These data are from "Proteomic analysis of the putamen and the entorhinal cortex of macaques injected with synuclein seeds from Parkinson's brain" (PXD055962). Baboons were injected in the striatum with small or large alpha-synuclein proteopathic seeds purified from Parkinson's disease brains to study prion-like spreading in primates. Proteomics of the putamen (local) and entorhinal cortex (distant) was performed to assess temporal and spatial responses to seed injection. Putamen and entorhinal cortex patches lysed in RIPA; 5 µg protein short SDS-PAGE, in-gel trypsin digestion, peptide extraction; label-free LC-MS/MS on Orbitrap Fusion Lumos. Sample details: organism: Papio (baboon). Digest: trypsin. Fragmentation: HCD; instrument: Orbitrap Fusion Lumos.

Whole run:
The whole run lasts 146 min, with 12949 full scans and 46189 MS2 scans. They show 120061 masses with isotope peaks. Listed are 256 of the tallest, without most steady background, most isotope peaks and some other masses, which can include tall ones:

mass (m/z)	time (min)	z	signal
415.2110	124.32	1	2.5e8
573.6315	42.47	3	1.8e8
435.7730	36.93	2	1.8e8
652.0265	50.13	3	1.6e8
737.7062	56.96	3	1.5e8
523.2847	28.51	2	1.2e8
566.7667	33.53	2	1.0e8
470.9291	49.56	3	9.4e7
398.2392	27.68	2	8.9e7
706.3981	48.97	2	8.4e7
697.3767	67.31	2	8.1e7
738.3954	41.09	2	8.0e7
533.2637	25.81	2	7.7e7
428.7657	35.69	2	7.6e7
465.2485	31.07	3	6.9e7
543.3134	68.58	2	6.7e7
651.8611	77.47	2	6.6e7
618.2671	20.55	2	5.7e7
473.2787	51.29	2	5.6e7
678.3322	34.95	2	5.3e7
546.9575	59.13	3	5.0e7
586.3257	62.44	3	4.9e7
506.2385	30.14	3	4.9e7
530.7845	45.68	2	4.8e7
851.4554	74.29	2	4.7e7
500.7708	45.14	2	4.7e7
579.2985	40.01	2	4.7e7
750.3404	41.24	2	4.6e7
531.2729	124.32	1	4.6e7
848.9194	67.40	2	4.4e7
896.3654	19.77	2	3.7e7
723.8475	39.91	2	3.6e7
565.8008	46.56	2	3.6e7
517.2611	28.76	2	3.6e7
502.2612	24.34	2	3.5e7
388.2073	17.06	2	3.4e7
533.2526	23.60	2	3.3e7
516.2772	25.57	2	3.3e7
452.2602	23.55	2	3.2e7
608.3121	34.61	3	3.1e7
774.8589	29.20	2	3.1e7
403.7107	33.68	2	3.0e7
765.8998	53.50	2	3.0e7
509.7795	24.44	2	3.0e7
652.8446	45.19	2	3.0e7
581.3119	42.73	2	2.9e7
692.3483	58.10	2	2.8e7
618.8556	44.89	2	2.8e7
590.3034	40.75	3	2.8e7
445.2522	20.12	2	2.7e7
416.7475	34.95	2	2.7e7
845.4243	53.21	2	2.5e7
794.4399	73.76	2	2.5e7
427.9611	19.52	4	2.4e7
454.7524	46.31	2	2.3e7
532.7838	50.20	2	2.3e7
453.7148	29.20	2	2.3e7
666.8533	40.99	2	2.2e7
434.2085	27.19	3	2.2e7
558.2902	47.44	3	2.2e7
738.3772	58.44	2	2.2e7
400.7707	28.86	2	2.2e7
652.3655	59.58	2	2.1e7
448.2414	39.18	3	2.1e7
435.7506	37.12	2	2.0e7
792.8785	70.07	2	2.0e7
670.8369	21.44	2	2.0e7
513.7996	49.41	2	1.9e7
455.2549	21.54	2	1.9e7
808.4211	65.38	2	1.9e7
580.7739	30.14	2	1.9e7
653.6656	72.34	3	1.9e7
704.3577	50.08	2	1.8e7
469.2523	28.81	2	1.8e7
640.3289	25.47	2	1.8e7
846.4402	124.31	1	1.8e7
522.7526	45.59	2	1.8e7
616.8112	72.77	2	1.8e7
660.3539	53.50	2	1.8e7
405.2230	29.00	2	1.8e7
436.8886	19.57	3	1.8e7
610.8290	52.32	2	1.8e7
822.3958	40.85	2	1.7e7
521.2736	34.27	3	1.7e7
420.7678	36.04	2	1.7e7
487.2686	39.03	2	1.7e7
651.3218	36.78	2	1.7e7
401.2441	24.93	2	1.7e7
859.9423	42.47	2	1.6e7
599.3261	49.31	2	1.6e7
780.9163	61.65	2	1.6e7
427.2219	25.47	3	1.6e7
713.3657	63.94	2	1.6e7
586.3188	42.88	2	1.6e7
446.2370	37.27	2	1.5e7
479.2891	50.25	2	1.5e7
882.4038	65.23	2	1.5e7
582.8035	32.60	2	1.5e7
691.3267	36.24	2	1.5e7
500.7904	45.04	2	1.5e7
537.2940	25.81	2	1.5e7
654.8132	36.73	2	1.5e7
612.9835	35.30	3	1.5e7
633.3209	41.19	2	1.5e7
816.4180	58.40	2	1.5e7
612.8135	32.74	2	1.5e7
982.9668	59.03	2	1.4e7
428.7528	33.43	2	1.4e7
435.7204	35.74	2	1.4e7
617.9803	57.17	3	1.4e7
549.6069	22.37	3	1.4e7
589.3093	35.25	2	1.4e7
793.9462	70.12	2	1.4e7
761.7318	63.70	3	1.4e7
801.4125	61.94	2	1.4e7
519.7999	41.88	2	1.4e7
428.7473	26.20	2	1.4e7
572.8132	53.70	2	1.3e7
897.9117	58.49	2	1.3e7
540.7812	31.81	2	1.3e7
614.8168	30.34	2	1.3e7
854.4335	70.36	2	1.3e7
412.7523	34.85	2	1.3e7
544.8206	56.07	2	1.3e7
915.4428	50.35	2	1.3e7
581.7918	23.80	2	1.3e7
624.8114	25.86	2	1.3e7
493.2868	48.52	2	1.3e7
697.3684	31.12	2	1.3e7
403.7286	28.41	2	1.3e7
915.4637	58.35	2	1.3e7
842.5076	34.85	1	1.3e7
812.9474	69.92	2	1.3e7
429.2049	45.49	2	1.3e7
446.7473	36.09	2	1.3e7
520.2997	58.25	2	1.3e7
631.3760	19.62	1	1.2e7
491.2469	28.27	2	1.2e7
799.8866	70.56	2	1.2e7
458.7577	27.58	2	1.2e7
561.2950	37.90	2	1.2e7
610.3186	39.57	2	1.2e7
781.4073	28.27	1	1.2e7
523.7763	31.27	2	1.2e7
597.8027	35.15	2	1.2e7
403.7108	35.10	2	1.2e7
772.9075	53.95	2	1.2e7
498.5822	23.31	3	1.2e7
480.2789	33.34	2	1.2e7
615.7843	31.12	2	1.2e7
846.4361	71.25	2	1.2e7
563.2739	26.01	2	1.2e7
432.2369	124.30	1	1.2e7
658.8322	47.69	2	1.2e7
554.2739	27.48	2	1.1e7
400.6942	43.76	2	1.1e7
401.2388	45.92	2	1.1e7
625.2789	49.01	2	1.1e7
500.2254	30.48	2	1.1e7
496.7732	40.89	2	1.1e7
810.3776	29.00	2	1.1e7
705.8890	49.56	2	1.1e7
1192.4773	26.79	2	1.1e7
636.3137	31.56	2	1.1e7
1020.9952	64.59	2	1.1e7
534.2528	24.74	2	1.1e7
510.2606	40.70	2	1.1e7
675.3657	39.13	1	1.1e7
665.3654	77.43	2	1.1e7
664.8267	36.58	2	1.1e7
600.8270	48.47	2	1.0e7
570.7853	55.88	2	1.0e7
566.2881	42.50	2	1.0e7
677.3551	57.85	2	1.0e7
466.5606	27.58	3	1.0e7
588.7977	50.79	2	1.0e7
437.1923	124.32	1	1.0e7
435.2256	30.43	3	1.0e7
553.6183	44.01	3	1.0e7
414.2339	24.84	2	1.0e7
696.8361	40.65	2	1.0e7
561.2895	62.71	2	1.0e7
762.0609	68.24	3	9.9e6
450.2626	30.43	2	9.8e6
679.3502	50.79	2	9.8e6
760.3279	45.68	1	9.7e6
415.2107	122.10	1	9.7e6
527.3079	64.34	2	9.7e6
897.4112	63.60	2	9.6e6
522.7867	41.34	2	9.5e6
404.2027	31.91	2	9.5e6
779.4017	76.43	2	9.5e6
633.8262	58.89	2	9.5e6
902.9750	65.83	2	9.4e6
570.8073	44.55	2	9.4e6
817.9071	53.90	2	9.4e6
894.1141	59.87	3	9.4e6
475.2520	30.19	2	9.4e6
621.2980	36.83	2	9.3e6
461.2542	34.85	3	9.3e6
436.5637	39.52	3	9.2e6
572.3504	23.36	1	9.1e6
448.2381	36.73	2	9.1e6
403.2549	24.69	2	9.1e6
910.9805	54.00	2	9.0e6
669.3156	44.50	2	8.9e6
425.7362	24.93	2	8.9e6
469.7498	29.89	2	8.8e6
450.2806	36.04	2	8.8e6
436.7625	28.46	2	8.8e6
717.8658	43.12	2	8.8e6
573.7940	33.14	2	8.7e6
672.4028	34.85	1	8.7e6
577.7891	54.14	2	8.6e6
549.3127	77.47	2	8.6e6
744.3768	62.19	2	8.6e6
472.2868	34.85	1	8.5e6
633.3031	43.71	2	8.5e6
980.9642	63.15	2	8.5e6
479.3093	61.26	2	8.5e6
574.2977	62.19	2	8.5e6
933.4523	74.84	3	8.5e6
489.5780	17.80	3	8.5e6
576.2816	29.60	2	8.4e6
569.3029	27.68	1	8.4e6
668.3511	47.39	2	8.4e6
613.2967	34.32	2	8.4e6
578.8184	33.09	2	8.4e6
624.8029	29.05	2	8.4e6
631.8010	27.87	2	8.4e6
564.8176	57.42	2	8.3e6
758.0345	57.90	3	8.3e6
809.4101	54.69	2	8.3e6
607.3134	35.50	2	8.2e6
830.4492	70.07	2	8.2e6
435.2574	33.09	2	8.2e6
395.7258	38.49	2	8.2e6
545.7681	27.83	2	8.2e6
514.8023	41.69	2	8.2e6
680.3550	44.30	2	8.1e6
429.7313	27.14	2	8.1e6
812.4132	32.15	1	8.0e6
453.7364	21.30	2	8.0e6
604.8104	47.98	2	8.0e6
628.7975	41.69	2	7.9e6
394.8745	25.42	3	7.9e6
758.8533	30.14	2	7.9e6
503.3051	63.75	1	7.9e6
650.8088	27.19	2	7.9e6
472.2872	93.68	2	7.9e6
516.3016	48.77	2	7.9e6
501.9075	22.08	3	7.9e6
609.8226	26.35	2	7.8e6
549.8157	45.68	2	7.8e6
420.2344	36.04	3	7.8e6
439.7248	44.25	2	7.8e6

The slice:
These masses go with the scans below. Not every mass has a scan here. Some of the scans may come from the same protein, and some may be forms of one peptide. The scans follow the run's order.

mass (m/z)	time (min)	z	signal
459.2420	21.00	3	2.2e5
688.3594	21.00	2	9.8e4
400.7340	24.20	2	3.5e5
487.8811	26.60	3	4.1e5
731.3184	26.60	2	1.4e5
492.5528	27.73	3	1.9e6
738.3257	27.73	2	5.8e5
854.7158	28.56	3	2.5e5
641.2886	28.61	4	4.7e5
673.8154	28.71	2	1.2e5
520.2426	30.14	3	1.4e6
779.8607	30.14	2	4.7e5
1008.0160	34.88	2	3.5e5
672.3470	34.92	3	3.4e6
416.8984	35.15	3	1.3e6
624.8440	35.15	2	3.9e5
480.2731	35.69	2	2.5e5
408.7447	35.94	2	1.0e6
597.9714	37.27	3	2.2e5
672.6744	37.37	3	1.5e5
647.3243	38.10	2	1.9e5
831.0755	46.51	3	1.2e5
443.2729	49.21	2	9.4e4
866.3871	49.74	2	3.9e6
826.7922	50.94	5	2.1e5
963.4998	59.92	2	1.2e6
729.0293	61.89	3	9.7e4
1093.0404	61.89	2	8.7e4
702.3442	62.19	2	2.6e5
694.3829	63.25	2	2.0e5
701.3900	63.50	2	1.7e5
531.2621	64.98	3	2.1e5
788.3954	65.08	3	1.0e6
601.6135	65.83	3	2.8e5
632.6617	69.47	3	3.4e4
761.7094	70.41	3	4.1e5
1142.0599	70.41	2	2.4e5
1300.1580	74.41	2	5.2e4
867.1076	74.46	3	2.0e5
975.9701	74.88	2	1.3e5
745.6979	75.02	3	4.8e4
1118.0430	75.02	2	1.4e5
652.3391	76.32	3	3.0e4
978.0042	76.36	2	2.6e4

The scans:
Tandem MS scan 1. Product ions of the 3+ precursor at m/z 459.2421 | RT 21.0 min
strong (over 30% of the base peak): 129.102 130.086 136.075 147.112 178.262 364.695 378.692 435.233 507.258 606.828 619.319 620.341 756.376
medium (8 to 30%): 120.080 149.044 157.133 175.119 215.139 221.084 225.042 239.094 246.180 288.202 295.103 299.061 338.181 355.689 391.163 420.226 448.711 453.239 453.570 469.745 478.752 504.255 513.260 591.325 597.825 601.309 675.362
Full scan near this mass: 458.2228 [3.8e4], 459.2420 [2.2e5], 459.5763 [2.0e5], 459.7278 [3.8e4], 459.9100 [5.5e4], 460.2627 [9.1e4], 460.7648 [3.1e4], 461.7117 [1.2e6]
Sequences that fit:
- YTRPTHLSC(pam)VK (confidence 90%)
From: Microtubule-associated protein (MAP2, A0A8I5NUT6, Papio anubis)
What each peak is: 147.112 [y1 +K] | 246.180 [y2 +V] | 420.226 [y3 +C(pam)] | 507.258 [y4 +S] | 620.341 [y5 +L] | 606.828 [y10++] | 619.319 [b5] | 756.376 [b6 +H] | 378.692 [b6++] | 435.233 [b7++ +L] | 478.752 [b8++ +S] | 129.102 [y1-H2O] | 130.086 [y1-NH3] | 597.825 [y10-H2O++] | 601.309 [b5-H2O] | 469.745 [b8-H2O++] | 591.325 [a5] | 453.239 [p-H2O+++] | 453.570 [p-NH3+++] | 338.181 [internal HLS] | 136.075 [immonium Y]

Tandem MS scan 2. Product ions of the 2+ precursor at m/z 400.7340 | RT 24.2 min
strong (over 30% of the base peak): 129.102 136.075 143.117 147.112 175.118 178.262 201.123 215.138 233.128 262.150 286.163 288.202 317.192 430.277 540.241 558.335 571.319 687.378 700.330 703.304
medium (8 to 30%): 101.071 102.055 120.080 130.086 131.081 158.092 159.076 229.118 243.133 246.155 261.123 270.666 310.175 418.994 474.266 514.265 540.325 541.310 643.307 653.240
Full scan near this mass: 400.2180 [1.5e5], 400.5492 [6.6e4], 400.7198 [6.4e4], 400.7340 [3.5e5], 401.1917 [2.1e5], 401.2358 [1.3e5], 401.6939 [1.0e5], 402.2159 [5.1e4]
Sequences that fit:
- LEQLAAR (confidence 99%)
From: Spectrin beta chain (SPTBN2, A0A096MRI4, Papio anubis)
What each peak is: 175.118 [y1 +R] | 246.155 [y2 +A] | 317.192 [y3 +A] | 430.277 [y4 +L] | 558.335 [y5 +Q] | 687.378 [y6 +E] | 243.133 [b2 +LE] | 158.092 [y1-NH3] | 541.310 [y5-NH3] | 215.138 [a2] | 101.071 [immonium Q] | 102.055 [immonium E]

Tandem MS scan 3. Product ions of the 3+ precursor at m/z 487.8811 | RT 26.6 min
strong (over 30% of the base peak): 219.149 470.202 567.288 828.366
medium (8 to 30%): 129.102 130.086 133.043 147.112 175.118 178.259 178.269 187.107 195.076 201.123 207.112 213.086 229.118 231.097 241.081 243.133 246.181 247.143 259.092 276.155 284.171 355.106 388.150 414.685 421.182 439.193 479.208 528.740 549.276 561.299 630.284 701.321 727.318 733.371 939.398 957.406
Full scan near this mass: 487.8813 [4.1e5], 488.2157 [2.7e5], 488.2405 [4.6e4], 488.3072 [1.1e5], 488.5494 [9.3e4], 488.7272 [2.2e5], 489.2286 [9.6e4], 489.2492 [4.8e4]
Sequences that fit:
- EEFVETC(cam)PGEHK (confidence 99%)
From: Microtubule-associated protein (MAP2, A0A8I5NUT6, Papio anubis)
What each peak is: 147.112 [y1 +K] | 284.171 [y2 +H] | 207.112 [y3++ +E] | 567.288 [y5 +PG] | 727.318 [y6 +C(cam)] | 828.366 [y7 +T] | 414.685 [y7++] | 957.406 [y8 +E] | 479.208 [y8++] | 528.740 [y9++ +V] | 259.092 [b2 +EE] | 129.102 [y1-H2O] | 130.086 [y1-NH3] | 549.276 [y5-H2O] | 939.398 [y8-H2O] | 470.202 [y8-H2O++] | 241.081 [b2-H2O] | 388.150 [b3-H2O] | 231.097 [a2] | 201.123 [internal VE-CO] | 219.149 [internal FV-CO] | 229.118 [internal VE] | 247.143 [internal FV] | 421.182 [internal PGEH] | 133.043 [immonium C(cam)]

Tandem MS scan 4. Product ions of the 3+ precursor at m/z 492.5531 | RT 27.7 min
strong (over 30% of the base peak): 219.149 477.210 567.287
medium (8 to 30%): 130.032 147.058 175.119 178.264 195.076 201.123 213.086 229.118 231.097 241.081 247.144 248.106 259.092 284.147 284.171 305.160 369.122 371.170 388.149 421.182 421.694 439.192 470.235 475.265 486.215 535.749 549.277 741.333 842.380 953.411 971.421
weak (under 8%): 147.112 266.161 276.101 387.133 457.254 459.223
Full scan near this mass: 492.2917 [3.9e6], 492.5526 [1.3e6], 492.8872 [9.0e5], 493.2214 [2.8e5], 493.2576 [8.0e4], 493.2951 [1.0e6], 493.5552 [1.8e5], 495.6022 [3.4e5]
Compared with scan 3, the neutral mass is about 14.02 Da heavier. Recurring here: that scan's b2, y1, y2 and y5. Moved by the same mass, divided by the ion's charge: scan 3's y6 to 741.333, y7 to 842.380, y7++ to 421.694, y8 to 971.421, y8++ to 486.215.
Sequences that fit:
- EEFVETC(pam)PGEHK (confidence 90%)
From: Microtubule-associated protein (MAP2, A0A8I5NUT6, Papio anubis)
What each peak is: 147.112 [y1 +K] | 284.171 [y2 +H] | 470.235 [y4 +GE] | 567.287 [y5 +P] | 284.147 [y5++] | 741.333 [y6 +C(pam)] | 371.170 [y6++] | 842.380 [y7 +T] | 421.694 [y7++] | 971.421 [y8 +E] | 486.215 [y8++] | 535.749 [y9++ +V] | 259.092 [b2 +EE] | 266.161 [y2-H2O] | 549.277 [y5-H2O] | 953.411 [y8-H2O] | 477.210 [y8-H2O++] | 241.081 [b2-H2O] | 388.149 [b3-H2O] | 231.097 [a2] | 201.123 [internal VE-CO] | 219.149 [internal FV-CO] | 229.118 [internal VE] | 247.144 [internal FV] | 248.106 [internal TC(pam)-CO] | 276.101 [internal TC(pam)] | 421.182 [internal PGEH]

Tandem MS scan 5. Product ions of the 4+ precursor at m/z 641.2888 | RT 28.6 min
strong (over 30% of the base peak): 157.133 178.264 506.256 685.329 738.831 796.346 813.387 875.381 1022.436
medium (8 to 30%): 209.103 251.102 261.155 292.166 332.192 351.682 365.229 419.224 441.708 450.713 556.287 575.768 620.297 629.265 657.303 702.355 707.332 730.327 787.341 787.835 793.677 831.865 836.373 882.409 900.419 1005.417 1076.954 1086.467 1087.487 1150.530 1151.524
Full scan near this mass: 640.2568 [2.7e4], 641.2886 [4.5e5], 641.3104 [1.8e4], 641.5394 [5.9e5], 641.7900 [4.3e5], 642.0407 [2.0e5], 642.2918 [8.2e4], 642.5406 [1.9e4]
Sequences that fit:
- AIAHYEQSADYYKGEESNSSANK (confidence 99%)
From: NSF attachment protein alpha (NAPA, A0A0A0MX36, Papio anubis)
What each peak is: 261.155 [y2 +NK] | 332.192 [y3 +A] | 419.224 [y4 +S] | 506.256 [y5 +S] | 620.297 [y6 +N] | 707.332 [y7 +S] | 836.373 [y8 +E] | 1022.436 [y10 +GE] | 1150.530 [y11 +K] | 575.768 [y11++] | 657.303 [y12++ +Y] | 738.831 [y13++ +Y] | 796.346 [y14++ +D] | 831.865 [y15++ +A] | 875.381 [y16++ +S] | 556.287 [b5] | 685.329 [b6 +E] | 813.387 [b7 +Q] | 900.419 [b8 +S] | 450.713 [b8++] | 1005.417 [y10-NH3] | 787.341 [y14-H2O++] | 787.835 [y14-NH3++] | 1076.954 [y19-NH3++] | 882.409 [b8-H2O] | 441.708 [b8-H2O++] | 157.133 [a2] | 209.103 [internal AH] | 292.166 [internal YK] | 1151.524 [y11 isotope]

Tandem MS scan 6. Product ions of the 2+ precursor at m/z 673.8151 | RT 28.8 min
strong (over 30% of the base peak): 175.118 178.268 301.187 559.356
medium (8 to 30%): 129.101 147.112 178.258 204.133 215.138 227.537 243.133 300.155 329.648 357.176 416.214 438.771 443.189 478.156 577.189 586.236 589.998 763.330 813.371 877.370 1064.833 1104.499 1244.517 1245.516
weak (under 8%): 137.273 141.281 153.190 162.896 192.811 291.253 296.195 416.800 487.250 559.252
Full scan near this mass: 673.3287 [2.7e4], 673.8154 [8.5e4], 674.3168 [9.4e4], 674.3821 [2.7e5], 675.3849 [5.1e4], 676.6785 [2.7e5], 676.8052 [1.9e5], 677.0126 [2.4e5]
Sequences that fit:
- IENLNM(ox)EADPGK (confidence 99%)
From: Basigin (BSG, A0A2I3LHK2, Papio anubis)
What each peak is: 147.112 [y1 +K] | 204.133 [y2 +G] | 301.187 [y3 +P] | 416.214 [y4 +D] | 487.250 [y5 +A] | 763.330 [y7 +M(ox)E] | 877.370 [y8 +N] | 1104.499 [y10 +NL] | 243.133 [b2 +IE] | 357.176 [b3 +N] | 129.101 [y1-H2O] | 813.371 [y8-CH4SO] | 215.138 [a2]

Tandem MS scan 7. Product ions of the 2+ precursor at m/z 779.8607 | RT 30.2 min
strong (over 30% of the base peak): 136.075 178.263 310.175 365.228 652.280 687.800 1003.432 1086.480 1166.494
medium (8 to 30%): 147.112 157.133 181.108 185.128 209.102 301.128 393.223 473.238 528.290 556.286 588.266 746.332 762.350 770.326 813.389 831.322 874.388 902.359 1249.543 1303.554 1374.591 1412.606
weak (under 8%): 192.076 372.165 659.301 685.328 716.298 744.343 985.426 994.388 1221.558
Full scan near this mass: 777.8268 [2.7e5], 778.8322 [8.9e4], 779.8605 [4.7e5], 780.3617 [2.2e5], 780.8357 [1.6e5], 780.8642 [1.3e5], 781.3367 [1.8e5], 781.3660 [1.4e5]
Compared with scan 5, this peptide measures about 1003.42 Da lighter. Recurring here: scan 5's b5, b6 and b7. Moved by the same mass: that scan's y11 to 147.112 (y1 here).
Sequences that fit:
- AIAHYEQSADYYK (confidence 99%)
From: NSF attachment protein alpha (NAPA, A0A0A0MX36, Papio anubis)
What each peak is: 147.112 [y1 +K] | 310.175 [y2 +Y] | 473.238 [y3 +Y] | 588.266 [y4 +D] | 659.301 [y5 +A] | 746.332 [y6 +S] | 874.388 [y7 +Q] | 1003.432 [y8 +E] | 1166.494 [y9 +Y] | 1303.554 [y10 +H] | 652.280 [y10++] | 1374.591 [y11 +A] | 687.800 [y11++] | 744.343 [y12++ +I] | 185.128 [b2 +AI] | 393.223 [b4 +AH] | 556.286 [b5 +Y] | 685.328 [b6 +E] | 813.389 [b7 +Q] | 1086.480 [b10 +SAD] | 1249.543 [b11 +Y] | 1412.606 [b12 +Y] | 985.426 [y8-H2O] | 157.133 [a2] | 365.228 [a4] | 528.290 [a5] | 181.108 [internal AH-CO] | 209.102 [internal AH] | 301.128 [internal HY] | 372.165 [internal AHY] | 136.075 [immonium Y]

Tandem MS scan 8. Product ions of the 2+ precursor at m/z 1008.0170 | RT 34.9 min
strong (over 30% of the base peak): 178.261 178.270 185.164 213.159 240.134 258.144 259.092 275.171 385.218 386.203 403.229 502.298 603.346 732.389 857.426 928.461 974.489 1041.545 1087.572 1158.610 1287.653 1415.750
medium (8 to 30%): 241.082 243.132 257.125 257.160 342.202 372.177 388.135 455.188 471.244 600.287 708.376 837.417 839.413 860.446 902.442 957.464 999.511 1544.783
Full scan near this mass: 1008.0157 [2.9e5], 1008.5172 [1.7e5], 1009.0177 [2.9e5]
Sequences that fit:
- VLEEEKEAINQETVQQK (confidence 99%)
From: Microtubule-associated protein (MAP2, A0A8I5NUT6, Papio anubis)
What each peak is: 275.171 [y2 +QK] | 403.229 [y3 +Q] | 502.298 [y4 +V] | 603.346 [y5 +T] | 732.389 [y6 +E] | 860.446 [y7 +Q] | 974.489 [y8 +N] | 1087.572 [y9 +I] | 1158.610 [y10 +A] | 1287.653 [y11 +E] | 1415.750 [y12 +K] | 708.376 [y12++] | 1544.783 [y13 +E] | 837.417 [y14++ +E] | 213.159 [b2 +VL] | 342.202 [b3 +E] | 471.244 [b4 +E] | 600.287 [b5 +E] | 857.426 [b7 +KE] | 928.461 [b8 +A] | 1041.545 [b9 +I] | 257.160 [y2-H2O] | 258.144 [y2-NH3] | 385.218 [y3-H2O] | 386.203 [y3-NH3] | 957.464 [y8-NH3] | 839.413 [b7-H2O] | 185.164 [a2] | 999.511 [p-NH3++] | 241.082 [internal EE-H2O] | 243.132 [internal LE] | 257.125 [internal QQ] | 259.092 [internal EE] | 372.177 [internal LEE] | 388.135 [internal EEE]

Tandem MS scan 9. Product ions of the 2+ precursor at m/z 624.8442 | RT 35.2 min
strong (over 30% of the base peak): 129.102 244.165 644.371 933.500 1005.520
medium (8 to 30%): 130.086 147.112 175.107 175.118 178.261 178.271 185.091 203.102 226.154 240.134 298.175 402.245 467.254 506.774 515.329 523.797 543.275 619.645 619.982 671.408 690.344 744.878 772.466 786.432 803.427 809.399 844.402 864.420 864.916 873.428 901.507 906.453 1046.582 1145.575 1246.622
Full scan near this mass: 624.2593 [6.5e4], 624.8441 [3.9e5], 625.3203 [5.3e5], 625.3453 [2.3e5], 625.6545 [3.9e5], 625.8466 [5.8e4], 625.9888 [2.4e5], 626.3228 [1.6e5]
Sequences that fit:
- TTIFDKEAVPK (confidence 99%)
From: Microtubule-associated protein (MAP2, A0A8I5NUT6, Papio anubis)
What each peak is: 147.112 [y1 +K] | 244.165 [y2 +P] | 671.408 [y6] | 786.432 [y7 +D] | 933.500 [y8 +F] | 467.254 [y8++] | 1046.582 [y9 +I] | 523.797 [y9++] | 203.102 [b2 +TT] | 906.453 [b8] | 1005.520 [b9 +V] | 129.102 [y1-H2O] | 130.086 [y1-NH3] | 226.154 [y2-H2O] | 185.091 [b2-H2O] | 298.175 [b3-H2O] | 543.275 [b10-NH3++] | 175.107 [a2]
Likely interfering peptide: KQEELTDEEKEIINR/3 at m/z 625.32, with 175.118 [y1] | 402.245 [y3] | 515.329 [y4] | 644.371 [y5] | 772.466 [y6] | 844.402 [b7] | 901.507 [y7] | 1145.575 [y9] | 1246.622 [y10]

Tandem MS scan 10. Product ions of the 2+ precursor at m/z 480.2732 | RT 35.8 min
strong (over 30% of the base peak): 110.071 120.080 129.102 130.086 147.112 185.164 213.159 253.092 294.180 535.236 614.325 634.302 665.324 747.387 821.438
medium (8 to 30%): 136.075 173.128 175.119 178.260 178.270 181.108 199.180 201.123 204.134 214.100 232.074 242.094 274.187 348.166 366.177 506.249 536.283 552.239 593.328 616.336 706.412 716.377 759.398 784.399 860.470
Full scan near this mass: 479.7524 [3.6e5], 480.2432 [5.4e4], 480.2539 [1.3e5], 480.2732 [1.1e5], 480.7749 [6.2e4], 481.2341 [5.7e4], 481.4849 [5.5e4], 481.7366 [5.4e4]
Sequences that fit:
- VLLVSEDGK (confidence 99%)
From: N-acetyl-D-glucosamine kinase (NAGK, A0A096N0X7, Papio anubis)
What each peak is: 147.112 [y1 +K] | 204.134 [y2 +G] | 535.236 [y5 +SED] | 634.302 [y6 +V] | 747.387 [y7 +L] | 860.470 [y8 +L] | 213.159 [b2 +VL] | 129.102 [y1-H2O] | 130.086 [y1-NH3] | 185.164 [a2]
Likely interfering peptide: HDIIGEFK/2 at m/z 479.75, with 253.092 [b2] | 294.180 [y2] | 366.177 [b3] | 536.283 [b5] | 593.328 [y5] | 665.324 [b6] | 706.412 [y6] | 821.438 [y7]

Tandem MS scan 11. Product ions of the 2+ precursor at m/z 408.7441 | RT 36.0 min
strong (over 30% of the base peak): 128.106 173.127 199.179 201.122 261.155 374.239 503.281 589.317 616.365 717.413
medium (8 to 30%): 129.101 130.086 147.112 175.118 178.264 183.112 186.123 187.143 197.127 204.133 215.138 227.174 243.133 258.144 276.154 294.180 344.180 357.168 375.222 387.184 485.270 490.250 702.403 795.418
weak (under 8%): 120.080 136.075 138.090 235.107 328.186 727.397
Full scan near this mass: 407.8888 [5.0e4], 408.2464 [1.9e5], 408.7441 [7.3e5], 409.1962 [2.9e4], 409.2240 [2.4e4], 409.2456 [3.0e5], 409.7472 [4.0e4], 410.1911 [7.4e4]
Sequences that fit:
- VTLELGGK (confidence 99%)
From: aldehyde dehydrogenase (NAD(+)) (ALDH2, A0A096N8X2, Papio anubis)
What each peak is: 147.112 [y1 +K] | 204.133 [y2 +G] | 261.155 [y3 +G] | 374.239 [y4 +L] | 503.281 [y5 +E] | 616.365 [y6 +L] | 717.413 [y7 +T] | 201.122 [b2 +VT] | 129.101 [y1-H2O] | 130.086 [y1-NH3] | 186.123 [y2-H2O] | 485.270 [y5-H2O] | 183.112 [b2-H2O] | 173.127 [a2] | 187.143 [internal TL-CO] | 197.127 [internal TL-H2O] | 215.138 [internal TL] | 243.133 [internal LE] | 344.180 [internal TLE]

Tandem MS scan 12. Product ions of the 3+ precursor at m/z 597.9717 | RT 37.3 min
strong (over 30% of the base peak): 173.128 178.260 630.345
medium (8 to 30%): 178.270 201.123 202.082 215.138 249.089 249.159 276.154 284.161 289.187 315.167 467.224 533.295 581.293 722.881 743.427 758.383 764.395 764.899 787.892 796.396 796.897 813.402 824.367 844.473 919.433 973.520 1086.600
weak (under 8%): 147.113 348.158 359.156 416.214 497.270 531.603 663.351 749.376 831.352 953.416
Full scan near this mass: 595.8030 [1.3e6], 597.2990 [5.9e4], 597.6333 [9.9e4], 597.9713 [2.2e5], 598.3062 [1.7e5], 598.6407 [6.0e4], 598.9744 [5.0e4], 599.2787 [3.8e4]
Sequences that fit:
- SIM(ox)TEQLETIPKEEK (confidence 99%)
From: Microtubule-associated protein (MAP2, A0A8I5NUT6, Papio anubis)
What each peak is: 147.113 [y1 +K] | 276.154 [y2 +E] | 533.295 [y4 +KE] | 630.345 [y5 +P] | 743.427 [y6 +I] | 844.473 [y7 +T] | 973.520 [y8 +E] | 1086.600 [y9 +L] | 722.881 [y12++ +TEQ] | 796.396 [y13++ +M(ox)] | 201.123 [b2 +SI] | 348.158 [b3 +M(ox)] | 663.351 [y11-H2O++] | 764.395 [y13-CH4SO++] | 787.892 [y13-NH3++] | 284.161 [b3-CH4SO] | 173.128 [a2] | 215.138 [internal TI] | 249.089 [internal M(ox)T] | 359.156 [internal TEQ] | 764.899 [y13-CH4SO++ isotope] | 796.897 [y13++ isotope]

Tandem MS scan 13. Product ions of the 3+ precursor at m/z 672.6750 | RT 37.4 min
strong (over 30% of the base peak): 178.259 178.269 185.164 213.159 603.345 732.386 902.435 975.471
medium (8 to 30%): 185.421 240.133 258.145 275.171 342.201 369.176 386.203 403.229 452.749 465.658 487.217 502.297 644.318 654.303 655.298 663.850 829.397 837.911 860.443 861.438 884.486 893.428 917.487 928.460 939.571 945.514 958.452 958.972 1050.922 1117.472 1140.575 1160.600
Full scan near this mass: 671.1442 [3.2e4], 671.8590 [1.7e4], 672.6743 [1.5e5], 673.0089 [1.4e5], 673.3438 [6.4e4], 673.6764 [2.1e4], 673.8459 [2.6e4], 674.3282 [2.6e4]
Compared with scan 8, this peptide measures about 0.98 Da heavier. The peaks in common include scan 8's b3, b8, y2, y3, y4, y5, y6 and y7. Shifted by that mass, divided by the ion's charge: that scan's y8 to 975.471, y14++ to 837.911.
Sequences that fit:
- VLEEEKEAIN(deam)QETVQQK (confidence 80%)
- VLEEEKEAINQ(deam)ETVQQK (confidence 15%)
From: Microtubule-associated protein (MAP2, A0A8I5NUT6, Papio anubis)
What each peak is (best match): 275.171 [y2 +QK] | 403.229 [y3 +Q] | 502.297 [y4 +V] | 603.345 [y5 +T] | 732.386 [y6 +E] | 860.443 [y7 +Q] | 975.471 [y8 +N(deam)] | 837.911 [y14++] | 902.435 [y15++ +E] | 958.972 [y16++ +L] | 213.159 [b2 +VL] | 342.201 [b3 +E] | 928.460 [b8] | 258.145 [y2-NH3] | 386.203 [y3-NH3] | 958.452 [y8-NH3] | 829.397 [y14-NH3++] | 893.428 [y15-H2O++] | 185.164 [a2]

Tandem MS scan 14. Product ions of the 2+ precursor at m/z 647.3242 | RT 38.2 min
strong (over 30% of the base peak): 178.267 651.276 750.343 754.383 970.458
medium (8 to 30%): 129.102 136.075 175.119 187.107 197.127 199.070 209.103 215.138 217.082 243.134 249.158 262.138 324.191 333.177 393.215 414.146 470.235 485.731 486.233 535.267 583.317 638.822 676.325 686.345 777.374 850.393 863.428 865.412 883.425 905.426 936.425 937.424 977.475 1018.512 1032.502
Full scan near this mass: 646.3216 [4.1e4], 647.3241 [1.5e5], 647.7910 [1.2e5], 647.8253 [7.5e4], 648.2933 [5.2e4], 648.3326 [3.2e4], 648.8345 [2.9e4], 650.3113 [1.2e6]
Sequences that fit:
- (pyro)-QLVSEGNIHADK (confidence 99%)
From: Spectrin beta chain (SPTBN2, A0A096MRI4, Papio anubis)
What each peak is: 262.138 [y2 +DK] | 333.177 [y3 +A] | 470.235 [y4 +H] | 583.317 [y5 +I] | 754.383 [y7 +GN] | 883.425 [y8 +E] | 970.458 [y9 +S] | 485.731 [y9++] | 535.267 [y10++ +V] | 324.191 [b3 +(pyro)-QLV] | 1032.502 [b10] | 129.102 [y1-H2O] | 865.412 [y8-H2O] | 393.215 [b4-H2O] | 197.127 [a2] | 486.233 [y9++ isotope]
Likely interfering peptide: EGMNIVEAM(ox)ER/2 at m/z 647.79, with 175.119 [y1] | 651.276 [y5] | 750.343 [y6] | 863.428 [y7] | 977.475 [y8]

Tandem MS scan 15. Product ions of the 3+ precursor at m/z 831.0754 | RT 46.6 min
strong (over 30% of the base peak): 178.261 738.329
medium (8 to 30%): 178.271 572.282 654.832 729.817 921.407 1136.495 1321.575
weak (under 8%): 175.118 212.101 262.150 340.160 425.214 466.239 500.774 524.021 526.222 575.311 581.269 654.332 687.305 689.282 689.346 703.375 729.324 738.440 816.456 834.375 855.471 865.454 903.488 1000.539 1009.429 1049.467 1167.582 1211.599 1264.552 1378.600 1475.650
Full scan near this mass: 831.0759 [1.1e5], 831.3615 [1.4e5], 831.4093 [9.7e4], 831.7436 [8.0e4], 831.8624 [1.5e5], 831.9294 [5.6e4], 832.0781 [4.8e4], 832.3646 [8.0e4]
Sequences that fit:
- SGGPALGAGHVQEESNPSLQALESR (confidence 90%)
From: Aminoacyl tRNA synthase complex-interacting multifunctional protein 2 (AIMP2, A0A096MR15, Papio anubis)
What each peak is: 175.118 [y1 +R] | 262.150 [y2 +S] | 575.311 [y5 +ALE] | 703.375 [y6 +Q] | 816.456 [y7 +L] | 903.488 [y8 +S] | 1000.539 [y9 +P] | 500.774 [y9++] | 572.282 [b13-H2O++]
Likely interfering peptide: GEPGGQSQSFDFYSR/2 at m/z 831.36, with 425.214 [y3] | 526.222 [b6] | 687.305 [y5] | 834.375 [y6] | 921.407 [y7] | 1049.467 [y8] | 1136.495 [y9] | 1264.552 [y10] | 1321.575 [y11] | 1378.600 [y12] | 1475.650 [y13]

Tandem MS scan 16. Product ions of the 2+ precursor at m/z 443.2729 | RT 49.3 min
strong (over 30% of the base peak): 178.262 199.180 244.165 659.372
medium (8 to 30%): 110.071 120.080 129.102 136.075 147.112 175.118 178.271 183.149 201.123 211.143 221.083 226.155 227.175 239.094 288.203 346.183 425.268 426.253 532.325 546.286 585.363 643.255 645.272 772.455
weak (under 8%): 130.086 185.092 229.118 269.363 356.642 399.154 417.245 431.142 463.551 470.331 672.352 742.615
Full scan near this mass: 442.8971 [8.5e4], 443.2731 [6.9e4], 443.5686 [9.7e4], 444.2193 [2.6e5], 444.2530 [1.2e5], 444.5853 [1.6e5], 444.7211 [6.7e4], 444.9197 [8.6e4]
Sequences that fit:
- ILIEELR (confidence 90%)
From: N-acetyl-D-glucosamine kinase (NAGK, A0A096N0X7, Papio anubis)
What each peak is: 175.118 [y1 +R] | 288.203 [y2 +L] | 417.245 [y3 +E] | 546.286 [y4 +E] | 659.372 [y5 +I] | 772.455 [y6 +L] | 227.175 [b2 +IL] | 199.180 [a2]

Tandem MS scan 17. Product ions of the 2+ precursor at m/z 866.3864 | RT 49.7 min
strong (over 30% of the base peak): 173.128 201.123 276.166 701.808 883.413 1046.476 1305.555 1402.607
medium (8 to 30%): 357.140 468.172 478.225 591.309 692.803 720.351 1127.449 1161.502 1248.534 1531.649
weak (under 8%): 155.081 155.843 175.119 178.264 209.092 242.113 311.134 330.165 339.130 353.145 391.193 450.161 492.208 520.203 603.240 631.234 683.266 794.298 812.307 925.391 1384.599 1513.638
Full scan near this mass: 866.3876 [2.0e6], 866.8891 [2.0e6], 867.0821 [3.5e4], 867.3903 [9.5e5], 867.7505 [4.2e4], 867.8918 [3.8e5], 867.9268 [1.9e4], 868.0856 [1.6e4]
Sequences that fit:
- SIEPGSDYYELSDTR (confidence 99%)
From: Microtubule-associated protein (MAP2, A0A8I5NUT6, Papio anubis)
What each peak is: 175.119 [y1 +R] | 276.166 [y2 +T] | 391.193 [y3 +D] | 478.225 [y4 +S] | 591.309 [y5 +L] | 720.351 [y6 +E] | 883.413 [y7 +Y] | 1046.476 [y8 +Y] | 1161.502 [y9 +D] | 1248.534 [y10 +S] | 1305.555 [y11 +G] | 1402.607 [y12 +P] | 701.808 [y12++] | 1531.649 [y13 +E] | 201.123 [b2 +SI] | 330.165 [b3 +E] | 1384.599 [y12-H2O] | 692.803 [y12-H2O++] | 1513.638 [y13-H2O] | 173.128 [a2] | 155.081 [internal PG] | 242.113 [internal PGS] | 357.140 [internal PGSD] | 520.203 [internal PGSDY] | 683.266 [internal PGSDYY]

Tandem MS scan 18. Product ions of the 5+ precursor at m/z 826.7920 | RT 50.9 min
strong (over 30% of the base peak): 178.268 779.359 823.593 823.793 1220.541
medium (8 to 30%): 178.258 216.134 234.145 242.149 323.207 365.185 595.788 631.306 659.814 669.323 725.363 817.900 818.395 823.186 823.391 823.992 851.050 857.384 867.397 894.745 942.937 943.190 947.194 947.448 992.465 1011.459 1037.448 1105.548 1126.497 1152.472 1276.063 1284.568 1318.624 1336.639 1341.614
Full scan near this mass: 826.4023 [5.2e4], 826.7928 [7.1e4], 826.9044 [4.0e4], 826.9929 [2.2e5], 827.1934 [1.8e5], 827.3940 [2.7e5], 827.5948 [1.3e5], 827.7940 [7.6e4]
Sequences that fit:
- ESKPPKPADEEAGIIQTSTEHIFSEQKDEEPTTDMSK (confidence 90%)
From: Microtubule-associated protein (MAP2, A0A8I5NUT6, Papio anubis)
What each peak is: 234.145 [y2 +SK] | 365.185 [y3 +M] | 779.359 [y7] | 1037.448 [y9 +EE] | 1152.472 [y10 +D] | 942.937 [y16++] | 1011.459 [y17++ +H] | 1126.497 [y19++ +TE] | 1220.541 [y21++ +TS] | 1284.568 [y22++ +Q] | 1336.639 [b13] | 725.363 [b14++ +I] | 216.134 [y2-H2O] | 1276.063 [y22-NH3++] | 595.788 [b11-H2O++] | 631.306 [b12-H2O++] | 1318.624 [b13-H2O] | 659.814 [b13-H2O++] | 823.186 [p-H2O^5] | 823.391 [p-NH3^5] | 242.149 [internal IQ] | 323.207 [internal KPP] | 823.593 [p-NH3^5 isotope] | 823.793 [p-NH3^5 2nd isotope] | 823.992 [p-NH3^5 3rd isotope]

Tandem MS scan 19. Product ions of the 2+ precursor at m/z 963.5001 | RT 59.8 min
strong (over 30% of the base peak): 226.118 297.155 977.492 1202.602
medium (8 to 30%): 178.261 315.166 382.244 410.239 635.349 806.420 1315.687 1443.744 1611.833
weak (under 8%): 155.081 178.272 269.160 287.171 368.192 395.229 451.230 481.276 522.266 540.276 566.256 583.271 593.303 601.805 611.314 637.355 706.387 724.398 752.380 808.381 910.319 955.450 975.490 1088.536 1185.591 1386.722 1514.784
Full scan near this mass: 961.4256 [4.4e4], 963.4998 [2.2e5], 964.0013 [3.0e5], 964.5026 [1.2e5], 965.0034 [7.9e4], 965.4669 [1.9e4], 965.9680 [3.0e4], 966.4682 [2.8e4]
Sequences that fit:
- ATAAPAGALPQPQDLEFTK (confidence 75%)
- none of these (confidence 25%)
What each peak is: 395.229 [y3 +FTK] | 637.355 [y5 +LE] | 752.380 [y6 +D] | 977.492 [y8 +PQ] | 1202.602 [y10 +PQ] | 601.805 [y10++] | 1315.687 [y11 +L] | 1386.722 [y12 +A] | 1443.744 [y13 +G] | 1514.784 [y14 +A] | 1611.833 [y15 +P] | 806.420 [y15++] | 315.166 [b4] | 540.276 [b7 +PAG] | 611.314 [b8 +A] | 724.398 [b9 +L] | 155.081 [b2-H2O] | 226.118 [b3-H2O] | 297.155 [b4-H2O] | 522.266 [b7-H2O] | 593.303 [b8-H2O] | 706.387 [b9-H2O] | 287.171 [a4] | 410.239 [internal ALPQ] | 451.230 [internal PQPQ] | 566.256 [internal PQPQD] | 583.271 [internal PQDLE]

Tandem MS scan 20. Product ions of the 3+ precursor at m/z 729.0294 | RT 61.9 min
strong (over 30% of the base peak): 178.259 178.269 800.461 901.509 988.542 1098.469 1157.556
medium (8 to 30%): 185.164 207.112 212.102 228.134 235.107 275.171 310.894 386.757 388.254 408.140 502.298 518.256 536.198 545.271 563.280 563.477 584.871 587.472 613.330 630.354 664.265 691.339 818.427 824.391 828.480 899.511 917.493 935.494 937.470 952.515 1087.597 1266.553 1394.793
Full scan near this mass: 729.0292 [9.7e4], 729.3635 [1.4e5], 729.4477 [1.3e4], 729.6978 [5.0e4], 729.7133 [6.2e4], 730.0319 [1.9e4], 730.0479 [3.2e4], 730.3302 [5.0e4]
Sequences that fit:
- YAGSALQYEDVSTAVQNLQK (confidence 99%)
From: Vacuolar protein sorting-associated protein VTA1 homolog (VTA1, A0A096N5W3, Papio anubis)
What each peak is: 275.171 [y2 +QK] | 388.254 [y3 +L] | 502.298 [y4 +N] | 630.354 [y5 +Q] | 800.461 [y7 +AV] | 901.509 [y8 +T] | 988.542 [y9 +S] | 1087.597 [y10 +V] | 235.107 [b2 +YA] | 563.280 [b6] | 691.339 [b7 +Q] | 1098.469 [b10 +YED] | 613.330 [y5-NH3] | 545.271 [b6-H2O] | 1266.553 [b12-H2O] | 207.112 [a2] | 228.134 [internal VQ] | 408.140 [internal YED] | 536.198 [internal QYED]

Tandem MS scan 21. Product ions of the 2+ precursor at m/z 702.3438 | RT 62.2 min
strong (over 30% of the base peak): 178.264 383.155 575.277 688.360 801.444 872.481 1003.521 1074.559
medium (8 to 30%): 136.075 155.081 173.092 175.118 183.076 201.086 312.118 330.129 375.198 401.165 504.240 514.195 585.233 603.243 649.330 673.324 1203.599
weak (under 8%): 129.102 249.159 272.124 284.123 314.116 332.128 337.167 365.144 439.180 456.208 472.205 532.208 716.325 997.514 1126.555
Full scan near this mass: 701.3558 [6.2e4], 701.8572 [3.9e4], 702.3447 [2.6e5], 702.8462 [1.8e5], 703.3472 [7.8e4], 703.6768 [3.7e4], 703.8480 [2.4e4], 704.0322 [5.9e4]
Sequences that fit:
- EAEAMALLAEAER (confidence 99%)
From: NSF attachment protein alpha (NAPA, A0A0A0MX36, Papio anubis)
What each peak is: 175.118 [y1 +R] | 375.198 [y3 +AE] | 504.240 [y4 +E] | 575.277 [y5 +A] | 688.360 [y6 +L] | 801.444 [y7 +L] | 872.481 [y8 +A] | 1003.521 [y9 +M] | 1074.559 [y10 +A] | 1203.599 [y11 +E] | 201.086 [b2 +EA] | 330.129 [b3 +E] | 401.165 [b4 +A] | 532.208 [b5 +M] | 603.243 [b6 +A] | 716.325 [b7 +L] | 183.076 [b2-H2O] | 312.118 [b3-H2O] | 383.155 [b4-H2O] | 514.195 [b5-H2O] | 585.233 [b6-H2O] | 173.092 [a2] | 272.124 [internal AEA] | 314.116 [internal EAM-H2O] | 332.128 [internal EAM]

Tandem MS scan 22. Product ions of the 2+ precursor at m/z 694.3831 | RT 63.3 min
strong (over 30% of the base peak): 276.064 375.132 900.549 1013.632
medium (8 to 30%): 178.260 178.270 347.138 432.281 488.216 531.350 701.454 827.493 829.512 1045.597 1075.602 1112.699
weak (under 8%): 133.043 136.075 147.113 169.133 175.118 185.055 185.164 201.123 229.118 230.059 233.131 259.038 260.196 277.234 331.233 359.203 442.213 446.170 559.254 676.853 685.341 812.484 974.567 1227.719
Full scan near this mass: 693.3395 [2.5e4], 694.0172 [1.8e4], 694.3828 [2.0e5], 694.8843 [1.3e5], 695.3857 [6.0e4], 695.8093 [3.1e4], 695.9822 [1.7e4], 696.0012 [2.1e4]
Sequences that fit:
- C(cam)DVIAQGIVTALK (confidence 99%)
From: Succinate--CoA ligase [ADP-forming] subunit beta, mitochondrial (SUCLA2, A0A096NFT2, Papio anubis)
What each peak is: 147.113 [y1 +K] | 260.196 [y2 +L] | 331.233 [y3 +A] | 432.281 [y4 +T] | 531.350 [y5 +V] | 701.454 [y7 +GI] | 829.512 [y8 +Q] | 900.549 [y9 +A] | 1013.632 [y10 +I] | 1112.699 [y11 +V] | 1227.719 [y12 +D] | 276.064 [b2 +C(cam)D] | 375.132 [b3 +V] | 488.216 [b4 +I] | 559.254 [b5 +A] | 812.484 [y8-NH3] | 133.043 [a1] | 347.138 [a3] | 201.123 [internal VT]
Likely interfering peptide: ASGQAFELILSPR/2 at m/z 694.88, with 175.118 [y1] | 359.203 [y3] | 827.493 [y7] | 974.567 [y8] | 1045.597 [y9]

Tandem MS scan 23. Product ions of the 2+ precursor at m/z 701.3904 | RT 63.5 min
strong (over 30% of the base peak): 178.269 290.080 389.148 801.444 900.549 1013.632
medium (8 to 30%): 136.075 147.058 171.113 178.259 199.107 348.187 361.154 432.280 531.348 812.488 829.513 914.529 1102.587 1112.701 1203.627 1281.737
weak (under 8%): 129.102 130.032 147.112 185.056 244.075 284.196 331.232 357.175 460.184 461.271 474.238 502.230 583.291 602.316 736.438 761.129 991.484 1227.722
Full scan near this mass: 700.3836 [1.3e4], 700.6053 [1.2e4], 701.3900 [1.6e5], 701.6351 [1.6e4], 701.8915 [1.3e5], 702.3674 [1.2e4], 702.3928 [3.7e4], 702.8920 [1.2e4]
Against scan 22, the neutral mass is about 14.01 Da heavier. Shared peaks include that scan's y3, y4, y5, y8, y9, y10, y11 and y12. Shifted by that mass: scan 22's b2 to 290.080, b3 to 389.148, b4 to 502.230.
Sequences that fit:
- C(pam)DVIAQGIVTALK (confidence 90%)
From: Succinate--CoA ligase [ADP-forming] subunit beta, mitochondrial (SUCLA2, A0A096NFT2, Papio anubis)
What each peak is: 147.112 [y1 +K] | 331.232 [y3 +AL] | 432.280 [y4 +T] | 531.348 [y5 +V] | 829.513 [y8 +QGI] | 900.549 [y9 +A] | 1013.632 [y10 +I] | 1112.701 [y11 +V] | 1227.722 [y12 +D] | 290.080 [b2 +C(pam)D] | 389.148 [b3 +V] | 502.230 [b4 +I] | 129.102 [y1-H2O] | 812.488 [y8-NH3] | 147.058 [a1] | 361.154 [a3] | 474.238 [a4] | 171.113 [internal GI] | 284.196 [internal VIA]

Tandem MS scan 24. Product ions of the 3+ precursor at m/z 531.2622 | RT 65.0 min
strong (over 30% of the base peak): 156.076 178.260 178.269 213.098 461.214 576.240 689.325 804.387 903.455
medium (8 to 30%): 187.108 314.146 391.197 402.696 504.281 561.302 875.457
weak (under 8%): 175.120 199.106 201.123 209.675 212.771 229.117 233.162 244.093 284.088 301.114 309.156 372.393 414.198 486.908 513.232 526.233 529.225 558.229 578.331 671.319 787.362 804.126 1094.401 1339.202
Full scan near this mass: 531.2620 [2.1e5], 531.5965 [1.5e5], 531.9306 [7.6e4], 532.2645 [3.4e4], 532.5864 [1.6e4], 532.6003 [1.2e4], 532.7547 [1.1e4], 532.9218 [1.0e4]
Sequences that fit:
- M(ox)DDIVVVAQGSQASR (confidence 60%)
- none of these (confidence 40%)
From: BLOC-1-related complex subunit 5 (BORCS5, A0A8I5MZ36, Papio anubis), if the peptide is right
What each peak is: 175.120 [y1 +R] | 804.387 [y8] | 402.696 [y8++] | 903.455 [y9 +V] | 689.325 [b6] | 787.362 [y8-NH3]

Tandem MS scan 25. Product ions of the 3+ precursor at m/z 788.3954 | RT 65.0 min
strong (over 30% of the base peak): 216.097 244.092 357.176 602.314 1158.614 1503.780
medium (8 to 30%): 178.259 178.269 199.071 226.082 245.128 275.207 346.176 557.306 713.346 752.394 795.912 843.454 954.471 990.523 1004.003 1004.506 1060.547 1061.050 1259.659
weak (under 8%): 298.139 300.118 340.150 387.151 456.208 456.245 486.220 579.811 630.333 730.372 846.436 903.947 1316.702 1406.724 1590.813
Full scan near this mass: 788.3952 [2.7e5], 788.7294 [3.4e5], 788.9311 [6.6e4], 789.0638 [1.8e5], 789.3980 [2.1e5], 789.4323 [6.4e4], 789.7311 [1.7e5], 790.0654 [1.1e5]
Sequences that fit:
- NEIVTDTSPFTPAFLQPDDKK (confidence 99%)
From: Microtubule-associated protein (MAP2, A0A8I5NUT6, Papio anubis)
What each peak is: 275.207 [y2 +KK] | 602.314 [y5 +PDD] | 730.372 [y6 +Q] | 843.454 [y7 +L] | 990.523 [y8 +F] | 1158.614 [y10 +PA] | 579.811 [y10++] | 1259.659 [y11 +T] | 630.333 [y11++] | 1406.724 [y12 +F] | 1503.780 [y13 +P] | 752.394 [y13++] | 1590.813 [y14 +S] | 795.912 [y14++] | 846.436 [y15++ +T] | 903.947 [y16++ +D] | 954.471 [y17++ +T] | 1004.003 [y18++ +V] | 1060.547 [y19++ +I] | 244.092 [b2 +NE] | 357.176 [b3 +I] | 456.245 [b4 +V] | 713.346 [y6-NH3] | 226.082 [b2-H2O] | 340.150 [b3-NH3] | 216.097 [a2] | 245.128 [internal PF] | 346.176 [internal PFT] | 456.208 [internal PDDK] | 557.306 [internal PAFLQ] | 1004.506 [y18++ isotope] | 1061.050 [y19++ isotope]

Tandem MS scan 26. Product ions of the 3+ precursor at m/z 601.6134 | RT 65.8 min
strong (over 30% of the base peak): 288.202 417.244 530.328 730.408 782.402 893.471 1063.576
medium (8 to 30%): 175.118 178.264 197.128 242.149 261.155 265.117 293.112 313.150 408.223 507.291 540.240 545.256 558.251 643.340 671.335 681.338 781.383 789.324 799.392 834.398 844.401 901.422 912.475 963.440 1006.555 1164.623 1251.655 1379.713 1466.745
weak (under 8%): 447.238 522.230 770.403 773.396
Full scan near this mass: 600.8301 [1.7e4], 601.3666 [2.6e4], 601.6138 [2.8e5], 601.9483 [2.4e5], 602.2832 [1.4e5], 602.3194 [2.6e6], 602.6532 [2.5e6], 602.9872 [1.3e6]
Sequences that fit:
- TDSQLEDLGYC(pam)VFNK (confidence 40%)
- none of these (confidence 60%)
From: Microtubule-associated protein (MAP2, A0A8I5NUT6, Papio anubis), if the peptide is right
What each peak is: 261.155 [y2 +NK] | 408.223 [y3 +F] | 507.291 [y4 +V] | 681.338 [y5 +C(pam)] | 844.401 [y6 +Y] | 901.422 [y7 +G] | 545.256 [b5] | 789.324 [b7 +ED]

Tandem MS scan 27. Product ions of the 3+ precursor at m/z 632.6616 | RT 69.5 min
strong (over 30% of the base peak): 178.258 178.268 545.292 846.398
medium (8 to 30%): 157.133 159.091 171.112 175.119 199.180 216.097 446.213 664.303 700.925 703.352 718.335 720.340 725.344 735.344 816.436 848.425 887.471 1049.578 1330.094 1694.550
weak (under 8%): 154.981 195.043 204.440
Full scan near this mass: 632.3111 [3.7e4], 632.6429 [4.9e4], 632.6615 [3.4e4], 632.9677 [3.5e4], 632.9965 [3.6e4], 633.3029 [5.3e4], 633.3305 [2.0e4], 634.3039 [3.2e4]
Sequences that fit: none found

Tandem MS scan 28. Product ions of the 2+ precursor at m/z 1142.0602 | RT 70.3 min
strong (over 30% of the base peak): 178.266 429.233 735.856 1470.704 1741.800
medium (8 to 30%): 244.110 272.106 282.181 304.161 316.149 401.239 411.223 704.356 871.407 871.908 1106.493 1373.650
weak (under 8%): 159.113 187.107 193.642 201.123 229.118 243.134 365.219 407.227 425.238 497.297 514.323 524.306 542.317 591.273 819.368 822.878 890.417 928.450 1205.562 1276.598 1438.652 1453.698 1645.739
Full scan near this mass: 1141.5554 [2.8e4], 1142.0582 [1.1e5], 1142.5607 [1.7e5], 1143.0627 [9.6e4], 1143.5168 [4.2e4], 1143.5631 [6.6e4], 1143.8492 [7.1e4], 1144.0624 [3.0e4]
Sequences that fit:
- LSVEIPC(pam)PPAVSEADLATDER (confidence 90%)
From: Microtubule-associated protein (MAP2, A0A8I5NUT6, Papio anubis)
What each peak is: 304.161 [y2 +ER] | 591.273 [y5 +ATD] | 704.356 [y6 +L] | 890.417 [y8 +AD] | 1106.493 [y10 +SE] | 1205.562 [y11 +V] | 1276.598 [y12 +A] | 1373.650 [y13 +P] | 1470.704 [y14 +P] | 735.856 [y14++] | 822.878 [y15++ +C(pam)] | 1741.800 [y16 +P] | 871.407 [y16++] | 201.123 [b2 +LS] | 429.233 [b4 +VE] | 542.317 [b5 +I] | 282.181 [b3-H2O] | 411.223 [b4-H2O] | 524.306 [b5-H2O] | 401.239 [a4] | 514.323 [a5] | 159.113 [internal SV-CO] | 187.107 [internal SV] | 229.118 [internal VE] | 243.134 [internal EI] | 244.110 [internal PC(pam)-CO] | 272.106 [internal PC(pam)] | 316.149 [internal SVE] | 365.219 [internal PPAV] | 871.908 [y16++ isotope]

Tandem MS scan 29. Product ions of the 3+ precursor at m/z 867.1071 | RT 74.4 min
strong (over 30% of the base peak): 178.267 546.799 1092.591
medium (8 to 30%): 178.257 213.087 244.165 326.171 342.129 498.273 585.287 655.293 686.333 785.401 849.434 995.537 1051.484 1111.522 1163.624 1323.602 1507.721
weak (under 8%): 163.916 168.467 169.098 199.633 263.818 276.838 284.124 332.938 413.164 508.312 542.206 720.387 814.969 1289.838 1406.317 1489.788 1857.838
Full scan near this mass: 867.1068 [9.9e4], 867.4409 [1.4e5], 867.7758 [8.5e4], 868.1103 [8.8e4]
Sequences that fit:
- GTGLQPGEEELPDIAPPLVTPDEPK (confidence 90%)
From: Ubiquitin carboxyl-terminal hydrolase (USP5, A0A096NXI9, Papio anubis)
What each peak is: 244.165 [y2 +PK] | 585.287 [y5 +PDE] | 686.333 [y6 +T] | 785.401 [y7 +V] | 995.537 [y9 +PL] | 498.273 [y9++] | 1092.591 [y10 +P] | 546.799 [y10++] | 1163.624 [y11 +A] | 1111.522 [b11] | 1323.602 [b13 +PD] | 1507.721 [b15 +IA] | 169.098 [internal AP] | 213.087 [internal PD] | 284.124 [internal PGE] | 326.171 [internal LPD] | 342.129 [internal PDE] | 413.164 [internal PGEE] | 508.312 [internal PPLVT] | 542.206 [internal PGEEE] | 655.293 [internal PGEEEL]

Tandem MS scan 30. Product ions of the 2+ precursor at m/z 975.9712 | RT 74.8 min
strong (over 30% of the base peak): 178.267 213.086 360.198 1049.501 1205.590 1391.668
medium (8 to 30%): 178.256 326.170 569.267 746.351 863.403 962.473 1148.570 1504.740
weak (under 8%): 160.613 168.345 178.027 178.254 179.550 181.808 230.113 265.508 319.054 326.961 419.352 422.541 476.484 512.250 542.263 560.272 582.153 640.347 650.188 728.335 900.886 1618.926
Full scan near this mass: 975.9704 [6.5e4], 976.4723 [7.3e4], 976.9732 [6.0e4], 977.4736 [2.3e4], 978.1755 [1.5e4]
Sequences that fit: no reliable match

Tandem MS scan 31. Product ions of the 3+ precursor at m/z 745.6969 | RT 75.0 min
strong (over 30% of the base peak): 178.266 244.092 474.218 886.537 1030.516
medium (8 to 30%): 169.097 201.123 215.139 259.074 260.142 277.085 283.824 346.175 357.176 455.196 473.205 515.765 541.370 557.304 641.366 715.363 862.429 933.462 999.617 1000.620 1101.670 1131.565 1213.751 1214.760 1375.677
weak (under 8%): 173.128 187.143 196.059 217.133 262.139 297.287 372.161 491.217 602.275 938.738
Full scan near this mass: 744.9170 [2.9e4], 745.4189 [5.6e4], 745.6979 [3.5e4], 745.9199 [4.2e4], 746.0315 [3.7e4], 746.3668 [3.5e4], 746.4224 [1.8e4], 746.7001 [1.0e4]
Relative to scan 25, this peptide measures about 128.10 Da lighter. Shared peaks include scan 25's b2 and b3. Shifted by that mass: scan 25's y5 to 474.218 (y4 here), y6 to 602.275 (y5 here), y7 to 715.363 (y6 here), y8 to 862.429 (y7 here), y10 to 1030.516 (y9 here).
Sequences that fit:
- NEIVTDTSPFTPAFLQPDDK (confidence 99%)
From: Microtubule-associated protein (MAP2, A0A8I5NUT6, Papio anubis)
What each peak is: 262.139 [y2 +DK] | 474.218 [y4 +PD] | 602.275 [y5 +Q] | 715.363 [y6 +L] | 862.429 [y7 +F] | 933.462 [y8 +A] | 1030.516 [y9 +P] | 515.765 [y9++] | 1131.565 [y10 +T] | 1375.677 [y12 +PF] | 244.092 [b2 +NE] | 357.176 [b3 +I] | 346.175 [internal PFT] | 557.304 [internal PAFLQ]
Likely interfering peptide: EM(ox)LTLPTFPVVVK/2 at m/z 745.42, with 277.085 [b2] | 491.217 [b4] | 541.370 [y5] | 886.537 [y8] | 999.617 [y9] | 1213.751 [y11]

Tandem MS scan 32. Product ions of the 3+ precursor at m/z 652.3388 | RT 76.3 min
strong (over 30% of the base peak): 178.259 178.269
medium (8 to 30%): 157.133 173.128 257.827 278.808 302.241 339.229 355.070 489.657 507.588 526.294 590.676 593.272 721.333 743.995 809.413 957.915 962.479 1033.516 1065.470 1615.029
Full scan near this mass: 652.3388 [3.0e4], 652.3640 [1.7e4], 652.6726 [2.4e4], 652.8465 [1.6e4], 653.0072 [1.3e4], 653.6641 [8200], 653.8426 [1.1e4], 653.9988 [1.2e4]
Sequences that fit:
- ALGAAAAGPELAQLQEMWK (confidence 90%)
From: Spectrin beta chain (SPTBN2, A0A096MRI4, Papio anubis)
What each peak is: 593.272 [y4] | 721.333 [y5 +Q] | 962.479 [y7 +QL] | 1033.516 [y8 +A] | 526.294 [b7] | 809.413 [b10 +GPE] | 157.133 [a2]

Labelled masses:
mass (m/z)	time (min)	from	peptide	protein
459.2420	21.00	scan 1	YTRPTHLSC(pam)VK	MAP2
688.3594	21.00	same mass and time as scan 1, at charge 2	YTRPTHLSC(pam)VK	MAP2
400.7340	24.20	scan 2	LEQLAAR	SPTBN2
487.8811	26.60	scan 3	EEFVETC(cam)PGEHK	MAP2
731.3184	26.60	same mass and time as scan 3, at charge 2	EEFVETC(cam)PGEHK	MAP2
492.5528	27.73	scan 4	EEFVETC(pam)PGEHK	MAP2
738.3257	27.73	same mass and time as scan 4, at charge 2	EEFVETC(pam)PGEHK	MAP2
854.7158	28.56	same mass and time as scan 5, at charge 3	AIAHYEQSADYYKGEESNSSANK	NAPA
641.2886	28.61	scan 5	AIAHYEQSADYYKGEESNSSANK	NAPA
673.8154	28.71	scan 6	IENLNM(ox)EADPGK	BSG
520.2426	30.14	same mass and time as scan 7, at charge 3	AIAHYEQSADYYK	NAPA
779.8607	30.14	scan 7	AIAHYEQSADYYK	NAPA
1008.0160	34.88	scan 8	VLEEEKEAINQETVQQK	MAP2
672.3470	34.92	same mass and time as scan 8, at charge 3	VLEEEKEAINQETVQQK	MAP2
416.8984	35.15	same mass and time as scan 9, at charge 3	TTIFDKEAVPK	MAP2
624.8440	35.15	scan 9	TTIFDKEAVPK	MAP2
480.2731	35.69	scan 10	VLLVSEDGK	NAGK
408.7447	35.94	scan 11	VTLELGGK	ALDH2
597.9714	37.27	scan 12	SIM(ox)TEQLETIPKEEK	MAP2
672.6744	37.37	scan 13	VLEEEKEAIN(deam)QETVQQK (site uncertain)	MAP2
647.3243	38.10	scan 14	(pyro)-QLVSEGNIHADK	SPTBN2
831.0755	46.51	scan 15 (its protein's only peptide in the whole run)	SGGPALGAGHVQEESNPSLQALESR	AIMP2 (rests on one peptide)
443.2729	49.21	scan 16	ILIEELR	NAGK
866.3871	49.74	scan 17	SIEPGSDYYELSDTR	MAP2
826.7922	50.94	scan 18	ESKPPKPADEEAGIIQTSTEHIFSEQKDEEPTTDMSK	MAP2
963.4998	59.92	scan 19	ATAAPAGALPQPQDLEFTK (uncertain)	-
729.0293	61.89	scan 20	YAGSALQYEDVSTAVQNLQK	VTA1
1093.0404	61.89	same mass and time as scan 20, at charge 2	YAGSALQYEDVSTAVQNLQK	VTA1
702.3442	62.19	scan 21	EAEAMALLAEAER	NAPA
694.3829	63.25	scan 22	C(cam)DVIAQGIVTALK	SUCLA2
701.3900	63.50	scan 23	C(pam)DVIAQGIVTALK	SUCLA2
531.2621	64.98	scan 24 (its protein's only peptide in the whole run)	M(ox)DDIVVVAQGSQASR (uncertain)	BORCS5, if the peptide is right (rests on one peptide)
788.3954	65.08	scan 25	NEIVTDTSPFTPAFLQPDDKK	MAP2
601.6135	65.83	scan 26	TDSQLEDLGYC(pam)VFNK (only a guess)	MAP2, if the peptide is right
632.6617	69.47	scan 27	not assigned	-
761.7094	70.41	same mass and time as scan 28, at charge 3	LSVEIPC(pam)PPAVSEADLATDER	MAP2
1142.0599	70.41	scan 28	LSVEIPC(pam)PPAVSEADLATDER	MAP2
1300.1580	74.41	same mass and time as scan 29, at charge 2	GTGLQPGEEELPDIAPPLVTPDEPK	USP5
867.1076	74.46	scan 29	GTGLQPGEEELPDIAPPLVTPDEPK	USP5
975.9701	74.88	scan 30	not assigned	-
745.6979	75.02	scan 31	NEIVTDTSPFTPAFLQPDDK	MAP2
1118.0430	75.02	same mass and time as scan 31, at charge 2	NEIVTDTSPFTPAFLQPDDK	MAP2
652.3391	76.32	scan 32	ALGAAAAGPELAQLQEMWK	SPTBN2
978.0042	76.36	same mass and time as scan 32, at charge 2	ALGAAAAGPELAQLQEMWK	SPTBN2

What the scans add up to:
- Scans 1, 3, 4, 8, 9, 12, 13, 17, 18, 25, 28 and 31: 10 peptides of Microtubule-associated protein (MAP2, A0A8I5NUT6, Papio anubis). These scans cover residues 413-433, 489-505, 530-577, 667-681, 1251-1271, 1349-1360, 1480-1494 and 1575-1585 of its 1994 residues. Scan 26 may belong here too.
- Scans 2, 14 and 32: 3 peptides of Spectrin beta chain (SPTBN2, A0A096MRI4, Papio anubis). These scans cover residues 423-429, 1237-1248 and 1553-1571 of its 2390 residues.
- Scans 5, 7 and 21: 3 peptides of NSF attachment protein alpha (NAPA, A0A0A0MX36, Papio anubis). These scans cover residues 7-19 and 141-163 of its 295 residues.
- Scans 10 and 16: 2 peptides of N-acetyl-D-glucosamine kinase (NAGK, A0A096N0X7, Papio anubis). These scans cover residues 62-70 and 131-137 of its 389 residues.